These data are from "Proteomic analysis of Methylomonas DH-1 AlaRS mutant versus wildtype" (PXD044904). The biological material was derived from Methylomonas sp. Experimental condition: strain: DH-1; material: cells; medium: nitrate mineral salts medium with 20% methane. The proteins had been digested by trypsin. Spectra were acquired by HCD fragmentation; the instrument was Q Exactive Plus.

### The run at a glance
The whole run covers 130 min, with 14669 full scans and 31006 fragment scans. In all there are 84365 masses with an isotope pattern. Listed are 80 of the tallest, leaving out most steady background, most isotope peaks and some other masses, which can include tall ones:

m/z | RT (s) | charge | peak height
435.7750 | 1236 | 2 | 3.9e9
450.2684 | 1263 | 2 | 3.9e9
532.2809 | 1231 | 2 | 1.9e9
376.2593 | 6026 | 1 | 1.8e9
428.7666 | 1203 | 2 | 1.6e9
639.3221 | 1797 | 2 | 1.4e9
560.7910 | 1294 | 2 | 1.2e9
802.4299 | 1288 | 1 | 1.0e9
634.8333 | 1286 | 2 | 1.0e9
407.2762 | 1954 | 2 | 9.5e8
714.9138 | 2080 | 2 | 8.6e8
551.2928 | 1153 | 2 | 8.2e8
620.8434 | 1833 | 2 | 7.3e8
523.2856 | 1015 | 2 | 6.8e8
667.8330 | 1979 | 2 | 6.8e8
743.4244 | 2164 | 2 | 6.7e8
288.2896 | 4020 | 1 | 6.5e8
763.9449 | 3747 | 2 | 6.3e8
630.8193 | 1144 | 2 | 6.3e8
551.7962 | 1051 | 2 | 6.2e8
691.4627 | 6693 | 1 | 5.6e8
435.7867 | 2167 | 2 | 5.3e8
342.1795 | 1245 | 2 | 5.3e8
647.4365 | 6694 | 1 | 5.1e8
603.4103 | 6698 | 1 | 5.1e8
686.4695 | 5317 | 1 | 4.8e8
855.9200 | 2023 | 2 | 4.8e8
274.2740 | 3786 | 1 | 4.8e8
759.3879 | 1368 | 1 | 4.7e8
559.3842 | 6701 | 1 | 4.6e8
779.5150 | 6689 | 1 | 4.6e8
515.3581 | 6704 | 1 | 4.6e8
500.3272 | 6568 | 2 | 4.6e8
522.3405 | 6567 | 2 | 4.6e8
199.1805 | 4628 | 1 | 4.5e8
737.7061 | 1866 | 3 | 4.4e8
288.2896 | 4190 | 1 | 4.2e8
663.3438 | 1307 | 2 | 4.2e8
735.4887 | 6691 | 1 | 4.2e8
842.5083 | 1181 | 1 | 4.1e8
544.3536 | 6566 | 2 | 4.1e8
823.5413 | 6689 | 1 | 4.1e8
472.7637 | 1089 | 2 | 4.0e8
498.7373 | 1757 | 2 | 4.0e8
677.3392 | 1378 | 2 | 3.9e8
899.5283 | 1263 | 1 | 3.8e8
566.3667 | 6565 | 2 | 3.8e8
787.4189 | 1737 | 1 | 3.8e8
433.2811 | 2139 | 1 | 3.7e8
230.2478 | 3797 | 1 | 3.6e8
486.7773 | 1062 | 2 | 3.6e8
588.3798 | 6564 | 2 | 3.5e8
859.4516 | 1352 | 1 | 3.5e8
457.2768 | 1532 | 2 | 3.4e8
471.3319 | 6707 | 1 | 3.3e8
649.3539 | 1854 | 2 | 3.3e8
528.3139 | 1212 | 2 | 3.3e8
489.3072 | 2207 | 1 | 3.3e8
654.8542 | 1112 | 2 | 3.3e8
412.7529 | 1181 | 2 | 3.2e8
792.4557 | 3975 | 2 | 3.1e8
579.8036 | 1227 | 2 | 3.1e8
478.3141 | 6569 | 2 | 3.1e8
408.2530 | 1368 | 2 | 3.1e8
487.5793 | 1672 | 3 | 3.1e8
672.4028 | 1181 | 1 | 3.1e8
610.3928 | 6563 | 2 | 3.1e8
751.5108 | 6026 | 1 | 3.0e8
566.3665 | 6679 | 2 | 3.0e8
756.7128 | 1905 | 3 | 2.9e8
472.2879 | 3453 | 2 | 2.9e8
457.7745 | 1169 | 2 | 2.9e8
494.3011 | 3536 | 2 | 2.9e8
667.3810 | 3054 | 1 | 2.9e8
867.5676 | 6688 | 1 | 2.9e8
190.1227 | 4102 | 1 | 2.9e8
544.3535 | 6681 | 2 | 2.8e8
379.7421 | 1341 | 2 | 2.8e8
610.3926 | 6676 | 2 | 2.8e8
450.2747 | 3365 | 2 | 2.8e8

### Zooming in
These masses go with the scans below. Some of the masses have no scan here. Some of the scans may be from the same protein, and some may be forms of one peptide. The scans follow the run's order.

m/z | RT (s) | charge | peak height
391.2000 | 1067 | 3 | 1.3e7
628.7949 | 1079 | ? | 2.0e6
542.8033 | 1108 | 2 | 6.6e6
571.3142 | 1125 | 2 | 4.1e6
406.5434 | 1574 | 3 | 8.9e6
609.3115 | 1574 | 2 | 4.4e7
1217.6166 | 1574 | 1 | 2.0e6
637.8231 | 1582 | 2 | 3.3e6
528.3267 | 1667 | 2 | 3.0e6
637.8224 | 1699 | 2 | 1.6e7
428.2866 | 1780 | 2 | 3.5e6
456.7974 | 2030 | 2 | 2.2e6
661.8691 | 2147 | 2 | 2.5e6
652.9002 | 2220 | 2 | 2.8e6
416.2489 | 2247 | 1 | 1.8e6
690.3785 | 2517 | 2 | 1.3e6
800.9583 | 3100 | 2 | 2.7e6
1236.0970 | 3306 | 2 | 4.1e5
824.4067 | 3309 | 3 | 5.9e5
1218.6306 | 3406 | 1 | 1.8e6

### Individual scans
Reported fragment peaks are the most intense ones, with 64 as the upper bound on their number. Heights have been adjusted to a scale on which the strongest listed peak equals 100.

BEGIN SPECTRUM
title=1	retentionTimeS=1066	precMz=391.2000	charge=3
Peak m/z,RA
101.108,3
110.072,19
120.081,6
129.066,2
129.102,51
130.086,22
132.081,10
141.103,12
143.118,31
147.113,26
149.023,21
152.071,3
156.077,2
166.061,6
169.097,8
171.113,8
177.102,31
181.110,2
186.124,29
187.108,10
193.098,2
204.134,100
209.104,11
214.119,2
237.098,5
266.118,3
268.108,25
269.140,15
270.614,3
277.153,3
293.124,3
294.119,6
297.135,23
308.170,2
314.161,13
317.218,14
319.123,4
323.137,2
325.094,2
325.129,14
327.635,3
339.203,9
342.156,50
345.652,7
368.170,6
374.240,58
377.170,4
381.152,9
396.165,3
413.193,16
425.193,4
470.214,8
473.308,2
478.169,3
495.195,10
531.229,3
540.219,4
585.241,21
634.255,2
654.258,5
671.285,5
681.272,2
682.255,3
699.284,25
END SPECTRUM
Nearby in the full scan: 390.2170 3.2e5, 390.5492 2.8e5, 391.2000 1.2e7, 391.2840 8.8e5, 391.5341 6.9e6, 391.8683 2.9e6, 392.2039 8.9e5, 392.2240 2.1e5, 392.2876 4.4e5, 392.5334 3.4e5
Best match: (+57.02)-FHAGDNVGIGK (confidence 0.55); or FH(+57.02)AGDNVGIGK (confidence 0.15); or anything else (confidence 0.30)
Fragments explained for the leading candidate: 101.108 [imm. K], 110.072 [imm. H], 120.081 [imm. F], 129.066 [internal AG], 129.102 [y1-H2O], 130.086 [y1-NH3], 143.118 [internal GI-CO], 147.113 [y1], 171.113 [internal GI], 177.102 [a1], 181.110 [internal HA-CO], 186.124 [y2-H2O], 187.108 [y2-NH3], 204.134 [y2], 209.104 [internal HA], 214.119 [internal NV], 293.124 [b5^2+], 314.161 [a2], 317.218 [y3], 342.156 [b2], 374.240 [y4], 381.152 [internal HAGD], 413.193 [b3], 470.214 [b4], 473.308 [y5], 585.241 [b5], 671.285 [a6], 681.272 [b6-H2O], 682.255 [b6-NH3], 699.284 [b6]

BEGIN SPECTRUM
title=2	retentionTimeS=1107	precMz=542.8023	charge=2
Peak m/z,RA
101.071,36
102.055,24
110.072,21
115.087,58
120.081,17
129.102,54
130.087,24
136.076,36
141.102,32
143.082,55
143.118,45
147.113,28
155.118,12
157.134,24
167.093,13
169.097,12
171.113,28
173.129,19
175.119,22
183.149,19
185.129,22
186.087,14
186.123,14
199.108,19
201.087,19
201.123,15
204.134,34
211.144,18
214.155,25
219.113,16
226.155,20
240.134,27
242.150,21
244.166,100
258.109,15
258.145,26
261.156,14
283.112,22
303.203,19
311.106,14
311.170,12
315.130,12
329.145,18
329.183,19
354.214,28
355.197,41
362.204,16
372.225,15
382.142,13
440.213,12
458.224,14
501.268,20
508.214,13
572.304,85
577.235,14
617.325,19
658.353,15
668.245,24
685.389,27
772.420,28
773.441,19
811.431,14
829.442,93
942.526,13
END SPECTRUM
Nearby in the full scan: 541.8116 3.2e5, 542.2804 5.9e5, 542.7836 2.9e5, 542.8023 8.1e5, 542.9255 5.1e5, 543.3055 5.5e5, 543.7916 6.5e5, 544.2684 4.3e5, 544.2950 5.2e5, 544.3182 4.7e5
Best match: AALGSIAEQPK (confidence 0.99)
Peaks accounted for: 101.071 [imm. Q], 102.055 [imm. E], 115.087 [a2], 129.102 [y1-H2O], 130.087 [y1-NH3], 143.082 [b2], 147.113 [y1], 226.155 [y2-H2O], 240.134 [internal LGS-H2O], 242.150 [internal ALG], 244.166 [y2], 258.145 [internal LGS], 329.145 [internal AEQ], 329.183 [internal ALGS], 354.214 [y3-H2O], 355.197 [y3-NH3], 372.225 [y3], 501.268 [y4], 572.304 [y5], 685.389 [y6], 772.420 [y7], 811.431 [y8-H2O], 829.442 [y8], 942.526 [y9]

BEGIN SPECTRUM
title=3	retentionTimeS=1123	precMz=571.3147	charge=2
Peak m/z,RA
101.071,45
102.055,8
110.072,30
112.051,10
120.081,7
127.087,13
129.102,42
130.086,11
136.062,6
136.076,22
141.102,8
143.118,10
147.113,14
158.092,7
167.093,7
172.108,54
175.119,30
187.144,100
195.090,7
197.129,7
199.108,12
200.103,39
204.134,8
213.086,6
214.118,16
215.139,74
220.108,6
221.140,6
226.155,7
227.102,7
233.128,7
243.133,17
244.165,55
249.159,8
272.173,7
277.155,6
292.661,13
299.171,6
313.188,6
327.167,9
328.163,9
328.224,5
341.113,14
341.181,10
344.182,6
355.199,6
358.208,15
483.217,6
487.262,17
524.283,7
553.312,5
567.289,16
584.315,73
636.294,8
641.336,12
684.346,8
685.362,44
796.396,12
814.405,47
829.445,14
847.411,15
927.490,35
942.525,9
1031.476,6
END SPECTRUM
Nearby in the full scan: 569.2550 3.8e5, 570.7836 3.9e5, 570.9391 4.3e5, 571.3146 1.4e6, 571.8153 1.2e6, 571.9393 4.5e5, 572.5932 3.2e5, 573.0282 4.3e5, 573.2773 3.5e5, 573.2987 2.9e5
Best match: (+57.02)-AALGSIAEQPK (confidence 0.35); or anything else (confidence 0.65)
Peaks accounted for: 101.071 [a1], 102.055 [imm. E], 129.102 [y1-H2O], 130.086 [y1-NH3], 147.113 [y1], 172.108 [a2], 200.103 [b2], 226.155 [y2-H2O], 244.165 [y2], 313.188 [b3], 355.199 [y3-NH3], 829.445 [y8], 942.525 [y9]

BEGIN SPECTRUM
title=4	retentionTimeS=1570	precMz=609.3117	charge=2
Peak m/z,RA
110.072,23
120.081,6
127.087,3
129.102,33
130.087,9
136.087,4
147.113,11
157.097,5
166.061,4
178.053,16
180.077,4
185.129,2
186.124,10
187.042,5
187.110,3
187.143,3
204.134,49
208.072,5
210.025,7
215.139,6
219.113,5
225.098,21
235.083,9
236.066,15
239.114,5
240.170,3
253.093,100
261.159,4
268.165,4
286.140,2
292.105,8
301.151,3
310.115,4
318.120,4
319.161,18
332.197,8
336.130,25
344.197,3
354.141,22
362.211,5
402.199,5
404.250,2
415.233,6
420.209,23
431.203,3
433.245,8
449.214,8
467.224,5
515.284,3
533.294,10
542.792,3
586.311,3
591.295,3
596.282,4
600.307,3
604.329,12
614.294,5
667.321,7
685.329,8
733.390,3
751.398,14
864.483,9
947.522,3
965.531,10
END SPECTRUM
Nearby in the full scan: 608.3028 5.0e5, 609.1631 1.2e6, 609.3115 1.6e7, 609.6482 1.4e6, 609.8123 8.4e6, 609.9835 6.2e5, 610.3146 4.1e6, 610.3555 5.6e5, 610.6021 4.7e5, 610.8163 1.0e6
Best match: DHTLFALTDGK (confidence 0.99)
Peaks accounted for: 110.072 [imm. H], 120.081 [imm. F], 129.102 [y1-H2O], 130.087 [y1-NH3], 147.113 [y1], 185.129 [internal AL], 186.124 [y2-H2O], 187.110 [y2-NH3], 187.143 [internal TL-CO], 204.134 [y2], 215.139 [internal TL], 219.113 [internal FA], 225.098 [a2], 235.083 [b2-H2O], 239.114 [internal HT], 253.093 [b2], 261.159 [internal LF], 301.151 [y3-H2O], 319.161 [y3], 332.197 [internal LFA], 336.130 [b3-H2O], 354.141 [b3], 402.199 [y4-H2O], 420.209 [y4], 433.245 [internal TLFA], 449.214 [b4-H2O], 467.224 [b4], 515.284 [y5-H2O], 533.294 [y5], 542.792 [y10-H2O^2+], 596.282 [b5-H2O], 600.307 [parent-H2O^2+], 604.329 [y6], 614.294 [b5], 667.321 [b6-H2O], 685.329 [b6], 733.390 [y7-H2O], 751.398 [y7], 864.483 [y8], 947.522 [y9-H2O], 965.531 [y9]

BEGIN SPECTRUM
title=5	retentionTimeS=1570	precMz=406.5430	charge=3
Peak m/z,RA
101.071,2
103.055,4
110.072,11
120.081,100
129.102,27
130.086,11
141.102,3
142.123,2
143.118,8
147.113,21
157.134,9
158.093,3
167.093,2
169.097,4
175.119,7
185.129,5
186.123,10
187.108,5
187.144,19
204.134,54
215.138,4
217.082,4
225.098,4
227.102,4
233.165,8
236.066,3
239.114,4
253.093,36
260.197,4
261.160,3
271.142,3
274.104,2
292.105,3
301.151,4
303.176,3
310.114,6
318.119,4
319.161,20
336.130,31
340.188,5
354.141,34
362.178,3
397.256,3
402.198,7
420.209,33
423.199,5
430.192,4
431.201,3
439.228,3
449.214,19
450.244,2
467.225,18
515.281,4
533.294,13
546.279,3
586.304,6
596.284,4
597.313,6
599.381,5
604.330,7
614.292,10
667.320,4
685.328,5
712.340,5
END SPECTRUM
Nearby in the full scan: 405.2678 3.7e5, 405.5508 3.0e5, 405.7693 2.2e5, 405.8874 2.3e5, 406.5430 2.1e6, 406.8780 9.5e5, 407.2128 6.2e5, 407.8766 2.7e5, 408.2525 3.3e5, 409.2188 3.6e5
Same neutral mass as scan 4, at another charge and at about the same time. Recurring here: scan 4's b5, b6, y1, y2, y3, y4, y5 and y6.
Best match: DHTLFALTDGK (confidence 0.99)
Peaks accounted for: 110.072 [imm. H], 120.081 [imm. F], 129.102 [y1-H2O], 130.086 [y1-NH3], 147.113 [y1], 157.134 [internal AL-CO], 185.129 [internal AL], 186.123 [y2-H2O], 187.108 [y2-NH3], 187.144 [internal TL-CO], 204.134 [y2], 215.138 [internal TL], 217.082 [internal TD], 225.098 [a2], 233.165 [internal LF-CO], 239.114 [internal HT], 253.093 [b2], 261.160 [internal LF], 274.104 [internal TDG], 301.151 [y3-H2O], 319.161 [y3], 336.130 [b3-H2O], 354.141 [b3], 402.198 [y4-H2O], 420.209 [y4], 439.228 [a4], 449.214 [b4-H2O], 467.225 [b4], 515.281 [y5-H2O], 533.294 [y5], 596.284 [b5-H2O], 604.330 [y6], 614.292 [b5], 667.320 [b6-H2O], 685.328 [b6]
Probable second peptide in the scan: VDFFGAR (2+), giving 175.119 [y1], 303.176 [y3], 450.244 [y4], 597.313 [y5], 712.340 [y6]

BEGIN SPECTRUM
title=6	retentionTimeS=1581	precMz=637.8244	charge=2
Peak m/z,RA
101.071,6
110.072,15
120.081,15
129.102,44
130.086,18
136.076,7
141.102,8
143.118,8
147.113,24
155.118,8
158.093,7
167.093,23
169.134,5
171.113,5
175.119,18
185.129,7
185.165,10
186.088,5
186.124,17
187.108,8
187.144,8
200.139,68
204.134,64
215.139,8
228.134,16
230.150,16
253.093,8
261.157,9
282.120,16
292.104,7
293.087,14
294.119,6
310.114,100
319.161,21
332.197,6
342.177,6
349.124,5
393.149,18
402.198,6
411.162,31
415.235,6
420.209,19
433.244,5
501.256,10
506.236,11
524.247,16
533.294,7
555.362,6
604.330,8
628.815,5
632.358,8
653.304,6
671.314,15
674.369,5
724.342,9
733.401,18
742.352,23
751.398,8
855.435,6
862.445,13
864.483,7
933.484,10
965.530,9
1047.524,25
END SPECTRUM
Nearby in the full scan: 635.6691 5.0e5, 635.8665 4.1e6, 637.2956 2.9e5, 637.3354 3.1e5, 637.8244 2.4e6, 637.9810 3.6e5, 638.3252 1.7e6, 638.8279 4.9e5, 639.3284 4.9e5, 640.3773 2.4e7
Relative to scan 4, the neutral mass is about 57.03 Da heavier. Recurring here: scan 4's y2, y3, y4, y5, y6, y7, y8 and y9. Moved by the same mass: that scan's b2 to 310.114, b3 to 411.162, b4 to 524.247, b5 to 671.314, b6 to 742.352.
Best match: (+57.02)-DHTLFALTDGK (confidence 0.60); or DH(+57.02)TLFALTDGK (confidence 0.10); or anything else (confidence 0.30)
Fragments explained for the leading candidate: 110.072 [imm. H], 120.081 [imm. F], 129.102 [y1-H2O], 130.086 [y1-NH3], 147.113 [y1], 185.129 [internal AL], 186.124 [y2-H2O], 187.108 [y2-NH3], 187.144 [internal TL-CO], 204.134 [y2], 215.139 [internal TL], 261.157 [internal LF], 282.120 [a2], 292.104 [b2-H2O], 310.114 [b2], 319.161 [y3], 332.197 [internal LFA], 393.149 [b3-H2O], 402.198 [y4-H2O], 411.162 [b3], 420.209 [y4], 433.244 [internal TLFA], 506.236 [b4-H2O], 524.247 [b4], 533.294 [y5], 604.330 [y6], 628.815 [parent-H2O^2+], 653.304 [b5-H2O], 671.314 [b5], 724.342 [b6-H2O], 742.352 [b6], 751.398 [y7], 855.435 [b7], 864.483 [y8], 965.530 [y9]

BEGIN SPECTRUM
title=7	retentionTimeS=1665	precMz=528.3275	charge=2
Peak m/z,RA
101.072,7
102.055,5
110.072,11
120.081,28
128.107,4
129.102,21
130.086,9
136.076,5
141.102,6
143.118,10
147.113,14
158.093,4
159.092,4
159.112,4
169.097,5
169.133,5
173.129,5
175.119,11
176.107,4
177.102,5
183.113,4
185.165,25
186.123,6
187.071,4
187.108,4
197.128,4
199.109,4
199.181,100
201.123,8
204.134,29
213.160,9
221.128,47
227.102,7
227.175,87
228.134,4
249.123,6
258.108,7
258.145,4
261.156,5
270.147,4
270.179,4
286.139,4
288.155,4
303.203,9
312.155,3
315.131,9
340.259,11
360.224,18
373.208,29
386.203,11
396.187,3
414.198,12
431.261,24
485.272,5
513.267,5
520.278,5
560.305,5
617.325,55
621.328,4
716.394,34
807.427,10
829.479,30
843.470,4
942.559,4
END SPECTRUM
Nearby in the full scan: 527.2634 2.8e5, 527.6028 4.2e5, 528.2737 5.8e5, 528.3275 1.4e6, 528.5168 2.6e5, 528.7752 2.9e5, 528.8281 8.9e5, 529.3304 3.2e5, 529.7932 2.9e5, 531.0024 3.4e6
Best match: LLLVGEAGVGK (confidence 0.99)
Peaks accounted for: 102.055 [imm. E], 129.102 [y1-H2O], 130.086 [y1-NH3], 147.113 [y1], 185.165 [internal LV-CO], 186.123 [y2-H2O], 187.071 [internal GE], 187.108 [y2-NH3], 199.181 [a2], 204.134 [y2], 213.160 [internal LV], 227.175 [b2], 228.134 [internal AGV], 258.108 [internal GEA], 270.179 [internal LVG], 286.139 [internal VGE], 303.203 [y3], 315.131 [internal GEAG], 340.259 [b3], 360.224 [y4], 431.261 [y5], 560.305 [y6], 617.325 [y7], 716.394 [y8], 829.479 [y9], 942.559 [y10]
Probable second peptide in the scan: TFSVTFPEK (2+), giving 249.123 [b2], 373.208 [y3], 520.278 [y4], 621.328 [y5], 807.427 [y7]

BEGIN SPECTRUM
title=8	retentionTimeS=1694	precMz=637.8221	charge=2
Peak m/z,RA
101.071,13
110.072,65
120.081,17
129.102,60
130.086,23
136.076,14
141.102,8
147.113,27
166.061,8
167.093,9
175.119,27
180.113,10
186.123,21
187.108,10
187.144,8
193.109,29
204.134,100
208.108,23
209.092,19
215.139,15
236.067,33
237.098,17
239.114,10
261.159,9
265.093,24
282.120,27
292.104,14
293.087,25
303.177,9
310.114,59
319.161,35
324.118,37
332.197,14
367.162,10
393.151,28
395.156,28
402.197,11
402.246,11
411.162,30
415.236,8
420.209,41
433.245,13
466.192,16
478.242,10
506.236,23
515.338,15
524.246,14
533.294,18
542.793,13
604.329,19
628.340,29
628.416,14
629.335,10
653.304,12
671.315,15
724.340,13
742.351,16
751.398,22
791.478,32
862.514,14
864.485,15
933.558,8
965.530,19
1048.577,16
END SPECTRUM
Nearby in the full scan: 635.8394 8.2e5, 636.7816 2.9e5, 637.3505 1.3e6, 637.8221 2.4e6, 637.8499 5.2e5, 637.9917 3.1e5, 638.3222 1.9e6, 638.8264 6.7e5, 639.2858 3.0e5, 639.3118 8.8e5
Against scan 4, the neutral mass is about 57.02 Da heavier. Shared peaks include that scan's y2, y3, y4, y5, y6, y7, y8 and y9. Shifted by that mass: that scan's b2 to 310.114, b3 to 411.162, b4 to 524.246, b5 to 671.315, b6 to 742.351.
Best match: (+57.02)-DHTLFALTDGK (confidence 0.65); or DH(+57.02)TLFALTDGK (confidence 0.10); or anything else (confidence 0.25)
Fragments explained for the leading candidate: 110.072 [imm. H], 120.081 [imm. F], 129.102 [y1-H2O], 130.086 [y1-NH3], 147.113 [y1], 186.123 [y2-H2O], 187.108 [y2-NH3], 187.144 [internal TL-CO], 204.134 [y2], 215.139 [internal TL], 239.114 [internal HT], 261.159 [internal LF], 282.120 [a2], 292.104 [b2-H2O], 310.114 [b2], 319.161 [y3], 332.197 [internal LFA], 393.151 [b3-H2O], 402.197 [y4-H2O], 411.162 [b3], 420.209 [y4], 433.245 [internal TLFA], 506.236 [b4-H2O], 524.246 [b4], 533.294 [y5], 542.793 [y10-H2O^2+], 604.329 [y6], 653.304 [b5-H2O], 671.315 [b5], 724.340 [b6-H2O], 742.351 [b6], 751.398 [y7], 864.485 [y8], 965.530 [y9]

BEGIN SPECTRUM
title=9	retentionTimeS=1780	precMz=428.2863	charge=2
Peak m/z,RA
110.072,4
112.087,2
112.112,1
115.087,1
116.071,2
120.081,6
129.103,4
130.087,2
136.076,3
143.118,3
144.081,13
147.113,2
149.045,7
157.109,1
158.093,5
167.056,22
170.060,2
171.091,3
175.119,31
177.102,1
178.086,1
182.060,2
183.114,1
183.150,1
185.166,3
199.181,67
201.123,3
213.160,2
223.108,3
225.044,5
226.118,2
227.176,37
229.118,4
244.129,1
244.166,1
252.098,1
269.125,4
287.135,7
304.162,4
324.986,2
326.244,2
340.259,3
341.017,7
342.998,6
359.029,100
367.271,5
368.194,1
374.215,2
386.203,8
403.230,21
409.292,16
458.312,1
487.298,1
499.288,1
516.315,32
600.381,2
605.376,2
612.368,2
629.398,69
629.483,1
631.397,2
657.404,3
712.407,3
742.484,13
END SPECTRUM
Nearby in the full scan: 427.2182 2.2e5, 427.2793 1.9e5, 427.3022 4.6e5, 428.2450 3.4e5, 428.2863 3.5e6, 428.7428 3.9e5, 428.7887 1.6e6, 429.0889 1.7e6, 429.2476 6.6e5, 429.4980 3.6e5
Best match: LLLIVER (confidence 0.95)
Peaks accounted for: 112.087 [imm. R-NH3], 157.109 [y1-H2O], 158.093 [y1-NH3], 175.119 [y1], 185.166 [internal IV-CO], 199.181 [a2], 201.123 [internal VE-CO], 213.160 [internal IV], 227.176 [b2], 229.118 [internal VE], 287.135 [y2-NH3], 304.162 [y2], 326.244 [internal LIV], 340.259 [b3], 386.203 [y3-NH3], 403.230 [y3], 499.288 [y4-NH3], 516.315 [y4], 612.368 [y5-NH3], 629.398 [y5], 742.484 [y6]

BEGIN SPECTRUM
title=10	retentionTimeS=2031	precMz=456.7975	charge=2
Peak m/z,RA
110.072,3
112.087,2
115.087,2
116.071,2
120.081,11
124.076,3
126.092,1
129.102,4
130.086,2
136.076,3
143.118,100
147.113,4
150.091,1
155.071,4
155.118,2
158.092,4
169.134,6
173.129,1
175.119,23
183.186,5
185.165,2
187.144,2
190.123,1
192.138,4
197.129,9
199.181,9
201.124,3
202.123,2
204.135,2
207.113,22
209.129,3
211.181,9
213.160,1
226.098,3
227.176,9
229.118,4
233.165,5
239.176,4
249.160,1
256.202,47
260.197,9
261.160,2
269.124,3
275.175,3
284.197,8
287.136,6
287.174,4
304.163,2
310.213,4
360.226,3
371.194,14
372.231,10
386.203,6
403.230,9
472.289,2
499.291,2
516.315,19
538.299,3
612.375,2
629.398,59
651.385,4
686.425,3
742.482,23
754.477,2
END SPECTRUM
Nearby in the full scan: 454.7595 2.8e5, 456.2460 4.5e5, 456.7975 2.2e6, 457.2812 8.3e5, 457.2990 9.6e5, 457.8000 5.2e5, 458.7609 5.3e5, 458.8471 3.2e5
Against scan 9, this peptide measures about 57.02 Da heavier. The peaks in common include scan 9's y1, y2, y3, y4, y5 and y6. Moved by the same mass: scan 9's b2 to 284.197.
Best match: (+57.02)-LLLIVER (confidence 0.85); or anything else (confidence 0.15)
Peaks accounted for: 112.087 [imm. R-NH3], 143.118 [a1], 158.092 [y1-NH3], 175.119 [y1], 185.165 [internal IV-CO], 199.181 [internal LL-CO], 201.124 [internal VE-CO], 213.160 [internal IV], 227.176 [internal LL], 229.118 [internal VE], 256.202 [a2], 284.197 [b2], 287.136 [y2-NH3], 304.163 [y2], 386.203 [y3-NH3], 403.230 [y3], 499.291 [y4-NH3], 516.315 [y4], 612.375 [y5-NH3], 629.398 [y5], 742.482 [y6]

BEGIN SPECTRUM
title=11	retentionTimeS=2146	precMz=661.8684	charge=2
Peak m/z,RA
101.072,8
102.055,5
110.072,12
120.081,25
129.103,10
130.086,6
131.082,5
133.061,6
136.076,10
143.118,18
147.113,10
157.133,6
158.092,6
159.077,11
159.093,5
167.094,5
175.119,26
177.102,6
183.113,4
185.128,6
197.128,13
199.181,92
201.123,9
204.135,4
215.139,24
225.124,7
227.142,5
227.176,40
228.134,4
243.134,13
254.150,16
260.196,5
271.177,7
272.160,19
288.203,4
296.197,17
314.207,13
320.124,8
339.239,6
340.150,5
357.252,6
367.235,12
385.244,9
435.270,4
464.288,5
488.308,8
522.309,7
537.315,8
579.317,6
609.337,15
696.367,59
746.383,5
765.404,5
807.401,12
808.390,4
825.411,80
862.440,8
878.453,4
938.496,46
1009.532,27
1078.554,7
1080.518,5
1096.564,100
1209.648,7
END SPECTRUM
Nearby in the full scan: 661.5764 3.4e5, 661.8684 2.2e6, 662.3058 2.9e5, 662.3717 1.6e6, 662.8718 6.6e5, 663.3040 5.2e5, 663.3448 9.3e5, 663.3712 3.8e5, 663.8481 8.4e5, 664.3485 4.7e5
Best match: LLSALESSSFLR (confidence 0.99)
Peaks accounted for: 102.055 [imm. E], 120.081 [imm. F], 131.082 [internal SA-CO], 157.133 [internal AL-CO], 158.092 [y1-NH3], 159.077 [internal SA], 175.119 [y1], 183.113 [internal LS-H2O], 185.128 [internal AL], 199.181 [a2], 201.123 [internal LS], 215.139 [internal LE-CO], 225.124 [internal LE-H2O], 227.176 [b2], 243.134 [internal LE], 254.150 [internal LSA-H2O], 271.177 [y2-NH3], 272.160 [internal LSA], 288.203 [y2], 296.197 [b3-H2O], 314.207 [b3], 357.252 [a4], 367.235 [b4-H2O], 385.244 [b4], 435.270 [y3], 522.309 [y4], 609.337 [y5], 696.367 [y6], 807.401 [y7-H2O], 808.390 [y7-NH3], 825.411 [y7], 938.496 [y8], 1009.532 [y9], 1078.554 [y10-H2O], 1096.564 [y10], 1209.648 [y11]

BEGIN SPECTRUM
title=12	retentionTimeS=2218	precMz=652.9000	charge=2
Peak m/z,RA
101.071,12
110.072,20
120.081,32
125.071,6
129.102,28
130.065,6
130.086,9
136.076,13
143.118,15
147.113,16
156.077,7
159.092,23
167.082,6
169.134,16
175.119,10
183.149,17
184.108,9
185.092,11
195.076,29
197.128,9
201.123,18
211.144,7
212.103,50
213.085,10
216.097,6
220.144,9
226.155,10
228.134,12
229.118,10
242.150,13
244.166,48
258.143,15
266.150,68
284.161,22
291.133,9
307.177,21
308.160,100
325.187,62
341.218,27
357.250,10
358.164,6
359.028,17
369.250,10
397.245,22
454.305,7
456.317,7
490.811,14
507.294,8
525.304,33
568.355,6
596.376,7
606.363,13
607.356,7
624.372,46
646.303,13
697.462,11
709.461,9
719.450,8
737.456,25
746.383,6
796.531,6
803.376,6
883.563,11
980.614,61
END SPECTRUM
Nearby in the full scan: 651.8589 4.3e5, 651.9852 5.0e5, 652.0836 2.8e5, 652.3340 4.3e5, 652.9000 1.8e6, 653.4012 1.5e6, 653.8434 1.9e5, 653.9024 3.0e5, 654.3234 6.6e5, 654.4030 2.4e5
Best match: NPLPSVIQVLPK (confidence 0.99)
Peaks accounted for: 101.071 [imm. Q], 129.102 [y1-H2O], 130.086 [y1-NH3], 147.113 [y1], 184.108 [a2], 195.076 [b2-NH3], 212.103 [b2], 226.155 [y2-H2O], 244.166 [y2], 266.150 [internal PSV-H2O], 284.161 [internal PSV], 307.177 [b3-H2O], 308.160 [b3-NH3], 325.187 [b3], 341.218 [internal VIQ], 357.250 [y3], 397.245 [internal LPSV], 454.305 [internal IQVL], 456.317 [y4], 490.811 [y9^2+], 525.304 [internal PSVIQ], 624.372 [internal PSVIQV], 697.462 [y6], 796.531 [y7], 883.563 [y8], 980.614 [y9]

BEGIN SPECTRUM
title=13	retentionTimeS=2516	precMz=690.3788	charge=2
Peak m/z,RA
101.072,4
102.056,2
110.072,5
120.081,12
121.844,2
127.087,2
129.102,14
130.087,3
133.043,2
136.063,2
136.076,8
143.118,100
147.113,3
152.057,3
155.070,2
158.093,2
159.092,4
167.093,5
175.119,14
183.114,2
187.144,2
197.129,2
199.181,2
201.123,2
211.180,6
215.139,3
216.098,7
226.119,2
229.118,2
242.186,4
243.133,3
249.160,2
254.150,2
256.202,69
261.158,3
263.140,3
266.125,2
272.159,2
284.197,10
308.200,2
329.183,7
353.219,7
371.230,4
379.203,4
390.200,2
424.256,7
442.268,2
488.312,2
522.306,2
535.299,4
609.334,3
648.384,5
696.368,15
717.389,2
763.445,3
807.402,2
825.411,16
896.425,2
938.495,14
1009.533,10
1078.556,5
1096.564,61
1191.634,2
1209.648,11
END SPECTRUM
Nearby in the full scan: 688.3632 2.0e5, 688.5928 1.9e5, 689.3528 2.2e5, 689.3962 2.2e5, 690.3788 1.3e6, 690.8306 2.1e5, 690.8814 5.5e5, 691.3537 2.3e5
Relative to scan 11, this peptide measures about 57.02 Da heavier. Recurring here: that scan's y4, y5, y6, y7, y8, y9, y10 and y11. Shifted by that mass: that scan's b2 to 284.197, b3 to 371.230, b4 to 442.268.
Best match: (+57.02)-LLSALESSSFLR (confidence 0.85); or anything else (confidence 0.15)
Peaks accounted for: 102.056 [imm. E], 120.081 [imm. F], 143.118 [a1], 158.093 [y1-NH3], 175.119 [y1], 183.114 [internal LS-H2O], 201.123 [internal LS], 215.139 [internal LE-CO], 243.133 [internal LE], 254.150 [internal LSA-H2O], 256.202 [a2], 261.158 [internal FL], 272.159 [internal LSA], 284.197 [b2], 353.219 [b3-H2O], 371.230 [b3], 424.256 [b4-H2O], 442.268 [b4], 522.306 [y4], 609.334 [y5], 696.368 [y6], 807.402 [y7-H2O], 825.411 [y7], 938.495 [y8], 1009.533 [y9], 1078.556 [y10-H2O], 1096.564 [y10], 1191.634 [y11-H2O], 1209.648 [y11]

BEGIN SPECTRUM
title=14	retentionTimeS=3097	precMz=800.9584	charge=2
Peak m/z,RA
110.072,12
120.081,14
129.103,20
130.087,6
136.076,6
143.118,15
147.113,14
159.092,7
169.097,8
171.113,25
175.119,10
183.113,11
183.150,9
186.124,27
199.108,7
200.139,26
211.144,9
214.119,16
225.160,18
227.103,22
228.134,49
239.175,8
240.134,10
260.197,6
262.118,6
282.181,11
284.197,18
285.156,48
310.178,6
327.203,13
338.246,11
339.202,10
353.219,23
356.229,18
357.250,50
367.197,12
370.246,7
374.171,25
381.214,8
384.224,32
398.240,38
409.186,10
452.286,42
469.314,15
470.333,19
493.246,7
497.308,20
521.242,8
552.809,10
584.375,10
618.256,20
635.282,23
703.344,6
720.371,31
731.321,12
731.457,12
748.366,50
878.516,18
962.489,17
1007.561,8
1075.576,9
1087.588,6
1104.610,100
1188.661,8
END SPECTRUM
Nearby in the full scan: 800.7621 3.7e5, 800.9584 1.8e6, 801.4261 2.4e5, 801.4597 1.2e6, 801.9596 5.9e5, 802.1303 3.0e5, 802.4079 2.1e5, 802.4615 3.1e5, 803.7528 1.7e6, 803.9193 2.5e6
Best match: LGLNVPEFFNLPLK (confidence 0.99)
Peaks accounted for: 120.081 [imm. F], 129.103 [y1-H2O], 130.087 [y1-NH3], 143.118 [a2], 147.113 [y1], 171.113 [b2], 260.197 [y2], 284.197 [b3], 285.156 [internal GLN], 327.203 [internal LNV], 357.250 [y3], 370.246 [a4], 374.171 [internal PEF], 381.214 [b4-NH3], 384.224 [internal GLNV], 398.240 [b4], 409.186 [internal FFN], 469.314 [a5], 470.333 [y4], 497.308 [b5], 521.242 [internal PEFF], 552.809 [y9^2+], 584.375 [y5], 635.282 [internal PEFFN], 748.366 [internal PEFFNL], 878.516 [y7], 1007.561 [y8], 1087.588 [y9-NH3], 1104.610 [y9]

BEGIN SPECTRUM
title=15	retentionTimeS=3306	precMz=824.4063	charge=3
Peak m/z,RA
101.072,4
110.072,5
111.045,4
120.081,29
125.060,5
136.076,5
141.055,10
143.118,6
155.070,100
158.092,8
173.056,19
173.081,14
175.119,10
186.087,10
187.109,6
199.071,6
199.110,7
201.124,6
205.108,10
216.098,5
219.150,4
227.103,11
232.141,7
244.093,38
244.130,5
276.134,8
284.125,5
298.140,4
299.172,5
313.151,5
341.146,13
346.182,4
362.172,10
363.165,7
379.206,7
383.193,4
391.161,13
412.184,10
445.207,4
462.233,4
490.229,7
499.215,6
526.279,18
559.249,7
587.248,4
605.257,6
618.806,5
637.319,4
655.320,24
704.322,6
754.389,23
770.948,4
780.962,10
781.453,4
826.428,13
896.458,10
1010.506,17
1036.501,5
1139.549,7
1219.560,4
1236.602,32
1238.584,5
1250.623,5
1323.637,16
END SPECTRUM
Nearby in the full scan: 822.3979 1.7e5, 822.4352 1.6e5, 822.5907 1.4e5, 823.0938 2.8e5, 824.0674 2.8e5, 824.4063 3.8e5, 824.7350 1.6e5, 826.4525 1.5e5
Best match: DGAFVDVSVGSISPENAAVEFFGR selected as M+1 (confidence 0.90)
Peaks accounted for: 120.081 [imm. F], 158.092 [y1-NH3], 173.056 [b2], 175.119 [y1], 186.087 [internal NA], 187.109 [internal VS], 199.110 [internal PE-CO], 201.124 [internal SI], 216.098 [a3], 227.103 [internal PE], 232.141 [y2], 244.093 [b3], 244.130 [internal SVG], 276.134 [internal GAF], 341.146 [internal PEN], 362.172 [internal FVD], 363.165 [a4], 379.206 [y3], 391.161 [b4], 412.184 [internal PENA], 462.233 [a5], 490.229 [b5], 526.279 [y4], 587.248 [b6-H2O], 605.257 [b6], 618.806 [y11^2+], 655.320 [y5], 704.322 [b7], 754.389 [y6], 896.458 [y8], 1010.506 [y9], 1139.549 [y10], 1236.602 [y11], 1323.637 [y12]

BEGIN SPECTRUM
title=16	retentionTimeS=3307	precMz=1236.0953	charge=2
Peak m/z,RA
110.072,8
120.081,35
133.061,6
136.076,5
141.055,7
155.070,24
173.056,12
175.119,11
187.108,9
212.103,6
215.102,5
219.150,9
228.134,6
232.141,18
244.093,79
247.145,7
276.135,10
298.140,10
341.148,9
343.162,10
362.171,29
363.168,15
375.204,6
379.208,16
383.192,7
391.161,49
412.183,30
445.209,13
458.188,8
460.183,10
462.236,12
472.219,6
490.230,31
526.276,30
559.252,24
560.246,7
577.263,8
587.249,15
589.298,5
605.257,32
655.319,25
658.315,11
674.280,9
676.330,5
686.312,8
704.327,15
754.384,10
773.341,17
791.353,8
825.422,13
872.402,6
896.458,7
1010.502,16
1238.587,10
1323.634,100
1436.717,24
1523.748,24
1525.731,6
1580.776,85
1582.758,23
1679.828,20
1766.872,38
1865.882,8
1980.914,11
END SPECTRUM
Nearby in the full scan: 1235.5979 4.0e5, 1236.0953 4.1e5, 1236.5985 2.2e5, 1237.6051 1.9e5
Best match: DGAFVDVSVGSISPENAAVEFFGR selected as M+1 (confidence 0.99)
Peaks accounted for: 120.081 [imm. F], 173.056 [b2], 175.119 [y1], 187.108 [internal VS], 215.102 [internal VD], 219.150 [internal FV-CO], 232.141 [y2], 244.093 [b3], 247.145 [internal FV], 276.135 [internal GAF], 341.148 [internal PEN], 362.171 [internal FVD], 363.168 [a4], 375.204 [internal GAFV], 379.208 [y3], 391.161 [b4], 412.183 [internal PENA], 462.236 [a5], 472.219 [b5-H2O], 490.230 [b5], 526.276 [y4], 577.263 [a6], 587.249 [b6-H2O], 605.257 [b6], 655.319 [y5], 676.330 [a7], 686.312 [b7-H2O], 704.327 [b7], 754.384 [y6], 773.341 [b8-H2O], 791.353 [b8], 825.422 [y7], 896.458 [y8], 1010.502 [y9], 1323.634 [y12], 1436.717 [y13], 1523.748 [y14], 1580.776 [y15], 1679.828 [y16], 1766.872 [y17]

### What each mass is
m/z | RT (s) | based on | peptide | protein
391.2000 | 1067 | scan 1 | (+57.02)-FHAGDNVGIGK (uncertain) | rpmA, if the peptide is right
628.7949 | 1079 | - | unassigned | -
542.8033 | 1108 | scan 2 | AALGSIAEQPK | Transcriptional regulator (A0A177MXG7)
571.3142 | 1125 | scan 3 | (+57.02)-AALGSIAEQPK (only a guess) | Transcriptional regulator (A0A177MXG7), if the peptide is right
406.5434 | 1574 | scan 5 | DHTLFALTDGK | rpmA
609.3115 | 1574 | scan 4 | DHTLFALTDGK | rpmA
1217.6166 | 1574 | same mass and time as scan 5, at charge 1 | DHTLFALTDGK | rpmA
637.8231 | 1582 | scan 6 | (+57.02)-DHTLFALTDGK (uncertain) | rpmA, if the peptide is right
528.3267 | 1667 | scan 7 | LLLVGEAGVGK | Transcriptional regulator (A0A177MXG7)
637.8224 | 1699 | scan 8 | (+57.02)-DHTLFALTDGK (uncertain) | rpmA, if the peptide is right
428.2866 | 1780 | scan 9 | LLLIVER | Transcriptional regulator (A0A177MXG7)
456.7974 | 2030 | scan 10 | (+57.02)-LLLIVER | Transcriptional regulator (A0A177MXG7)
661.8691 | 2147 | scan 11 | LLSALESSSFLR | Transcriptional regulator (A0A177MXG7)
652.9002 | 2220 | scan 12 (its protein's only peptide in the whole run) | NPLPSVIQVLPK | Cell division protein FtsX (A0A177P9A8) (rests on one peptide)
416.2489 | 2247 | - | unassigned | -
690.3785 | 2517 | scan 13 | (+57.02)-LLSALESSSFLR | Transcriptional regulator (A0A177MXG7)
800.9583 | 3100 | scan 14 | LGLNVPEFFNLPLK | Transcriptional regulator (A0A177MXG7)
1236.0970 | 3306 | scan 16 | DGAFVDVSVGSISPENAAVEFFGR selected as M+1 | Transcriptional regulator (A0A177MXG7)
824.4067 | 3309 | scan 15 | DGAFVDVSVGSISPENAAVEFFGR selected as M+1 | Transcriptional regulator (A0A177MXG7)
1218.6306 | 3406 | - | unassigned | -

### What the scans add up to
- Scans 2, 7, 9, 10, 11, 13, 14, 15 and 16: 6 peptides of Transcriptional regulator (A1507_03820, A0A177MXG7, Methylomonas koyamae). These scans cover residues 114-120, 168-178, 193-216, 251-262 and 382-406 of its 453 residues. Scan 3 may belong here too.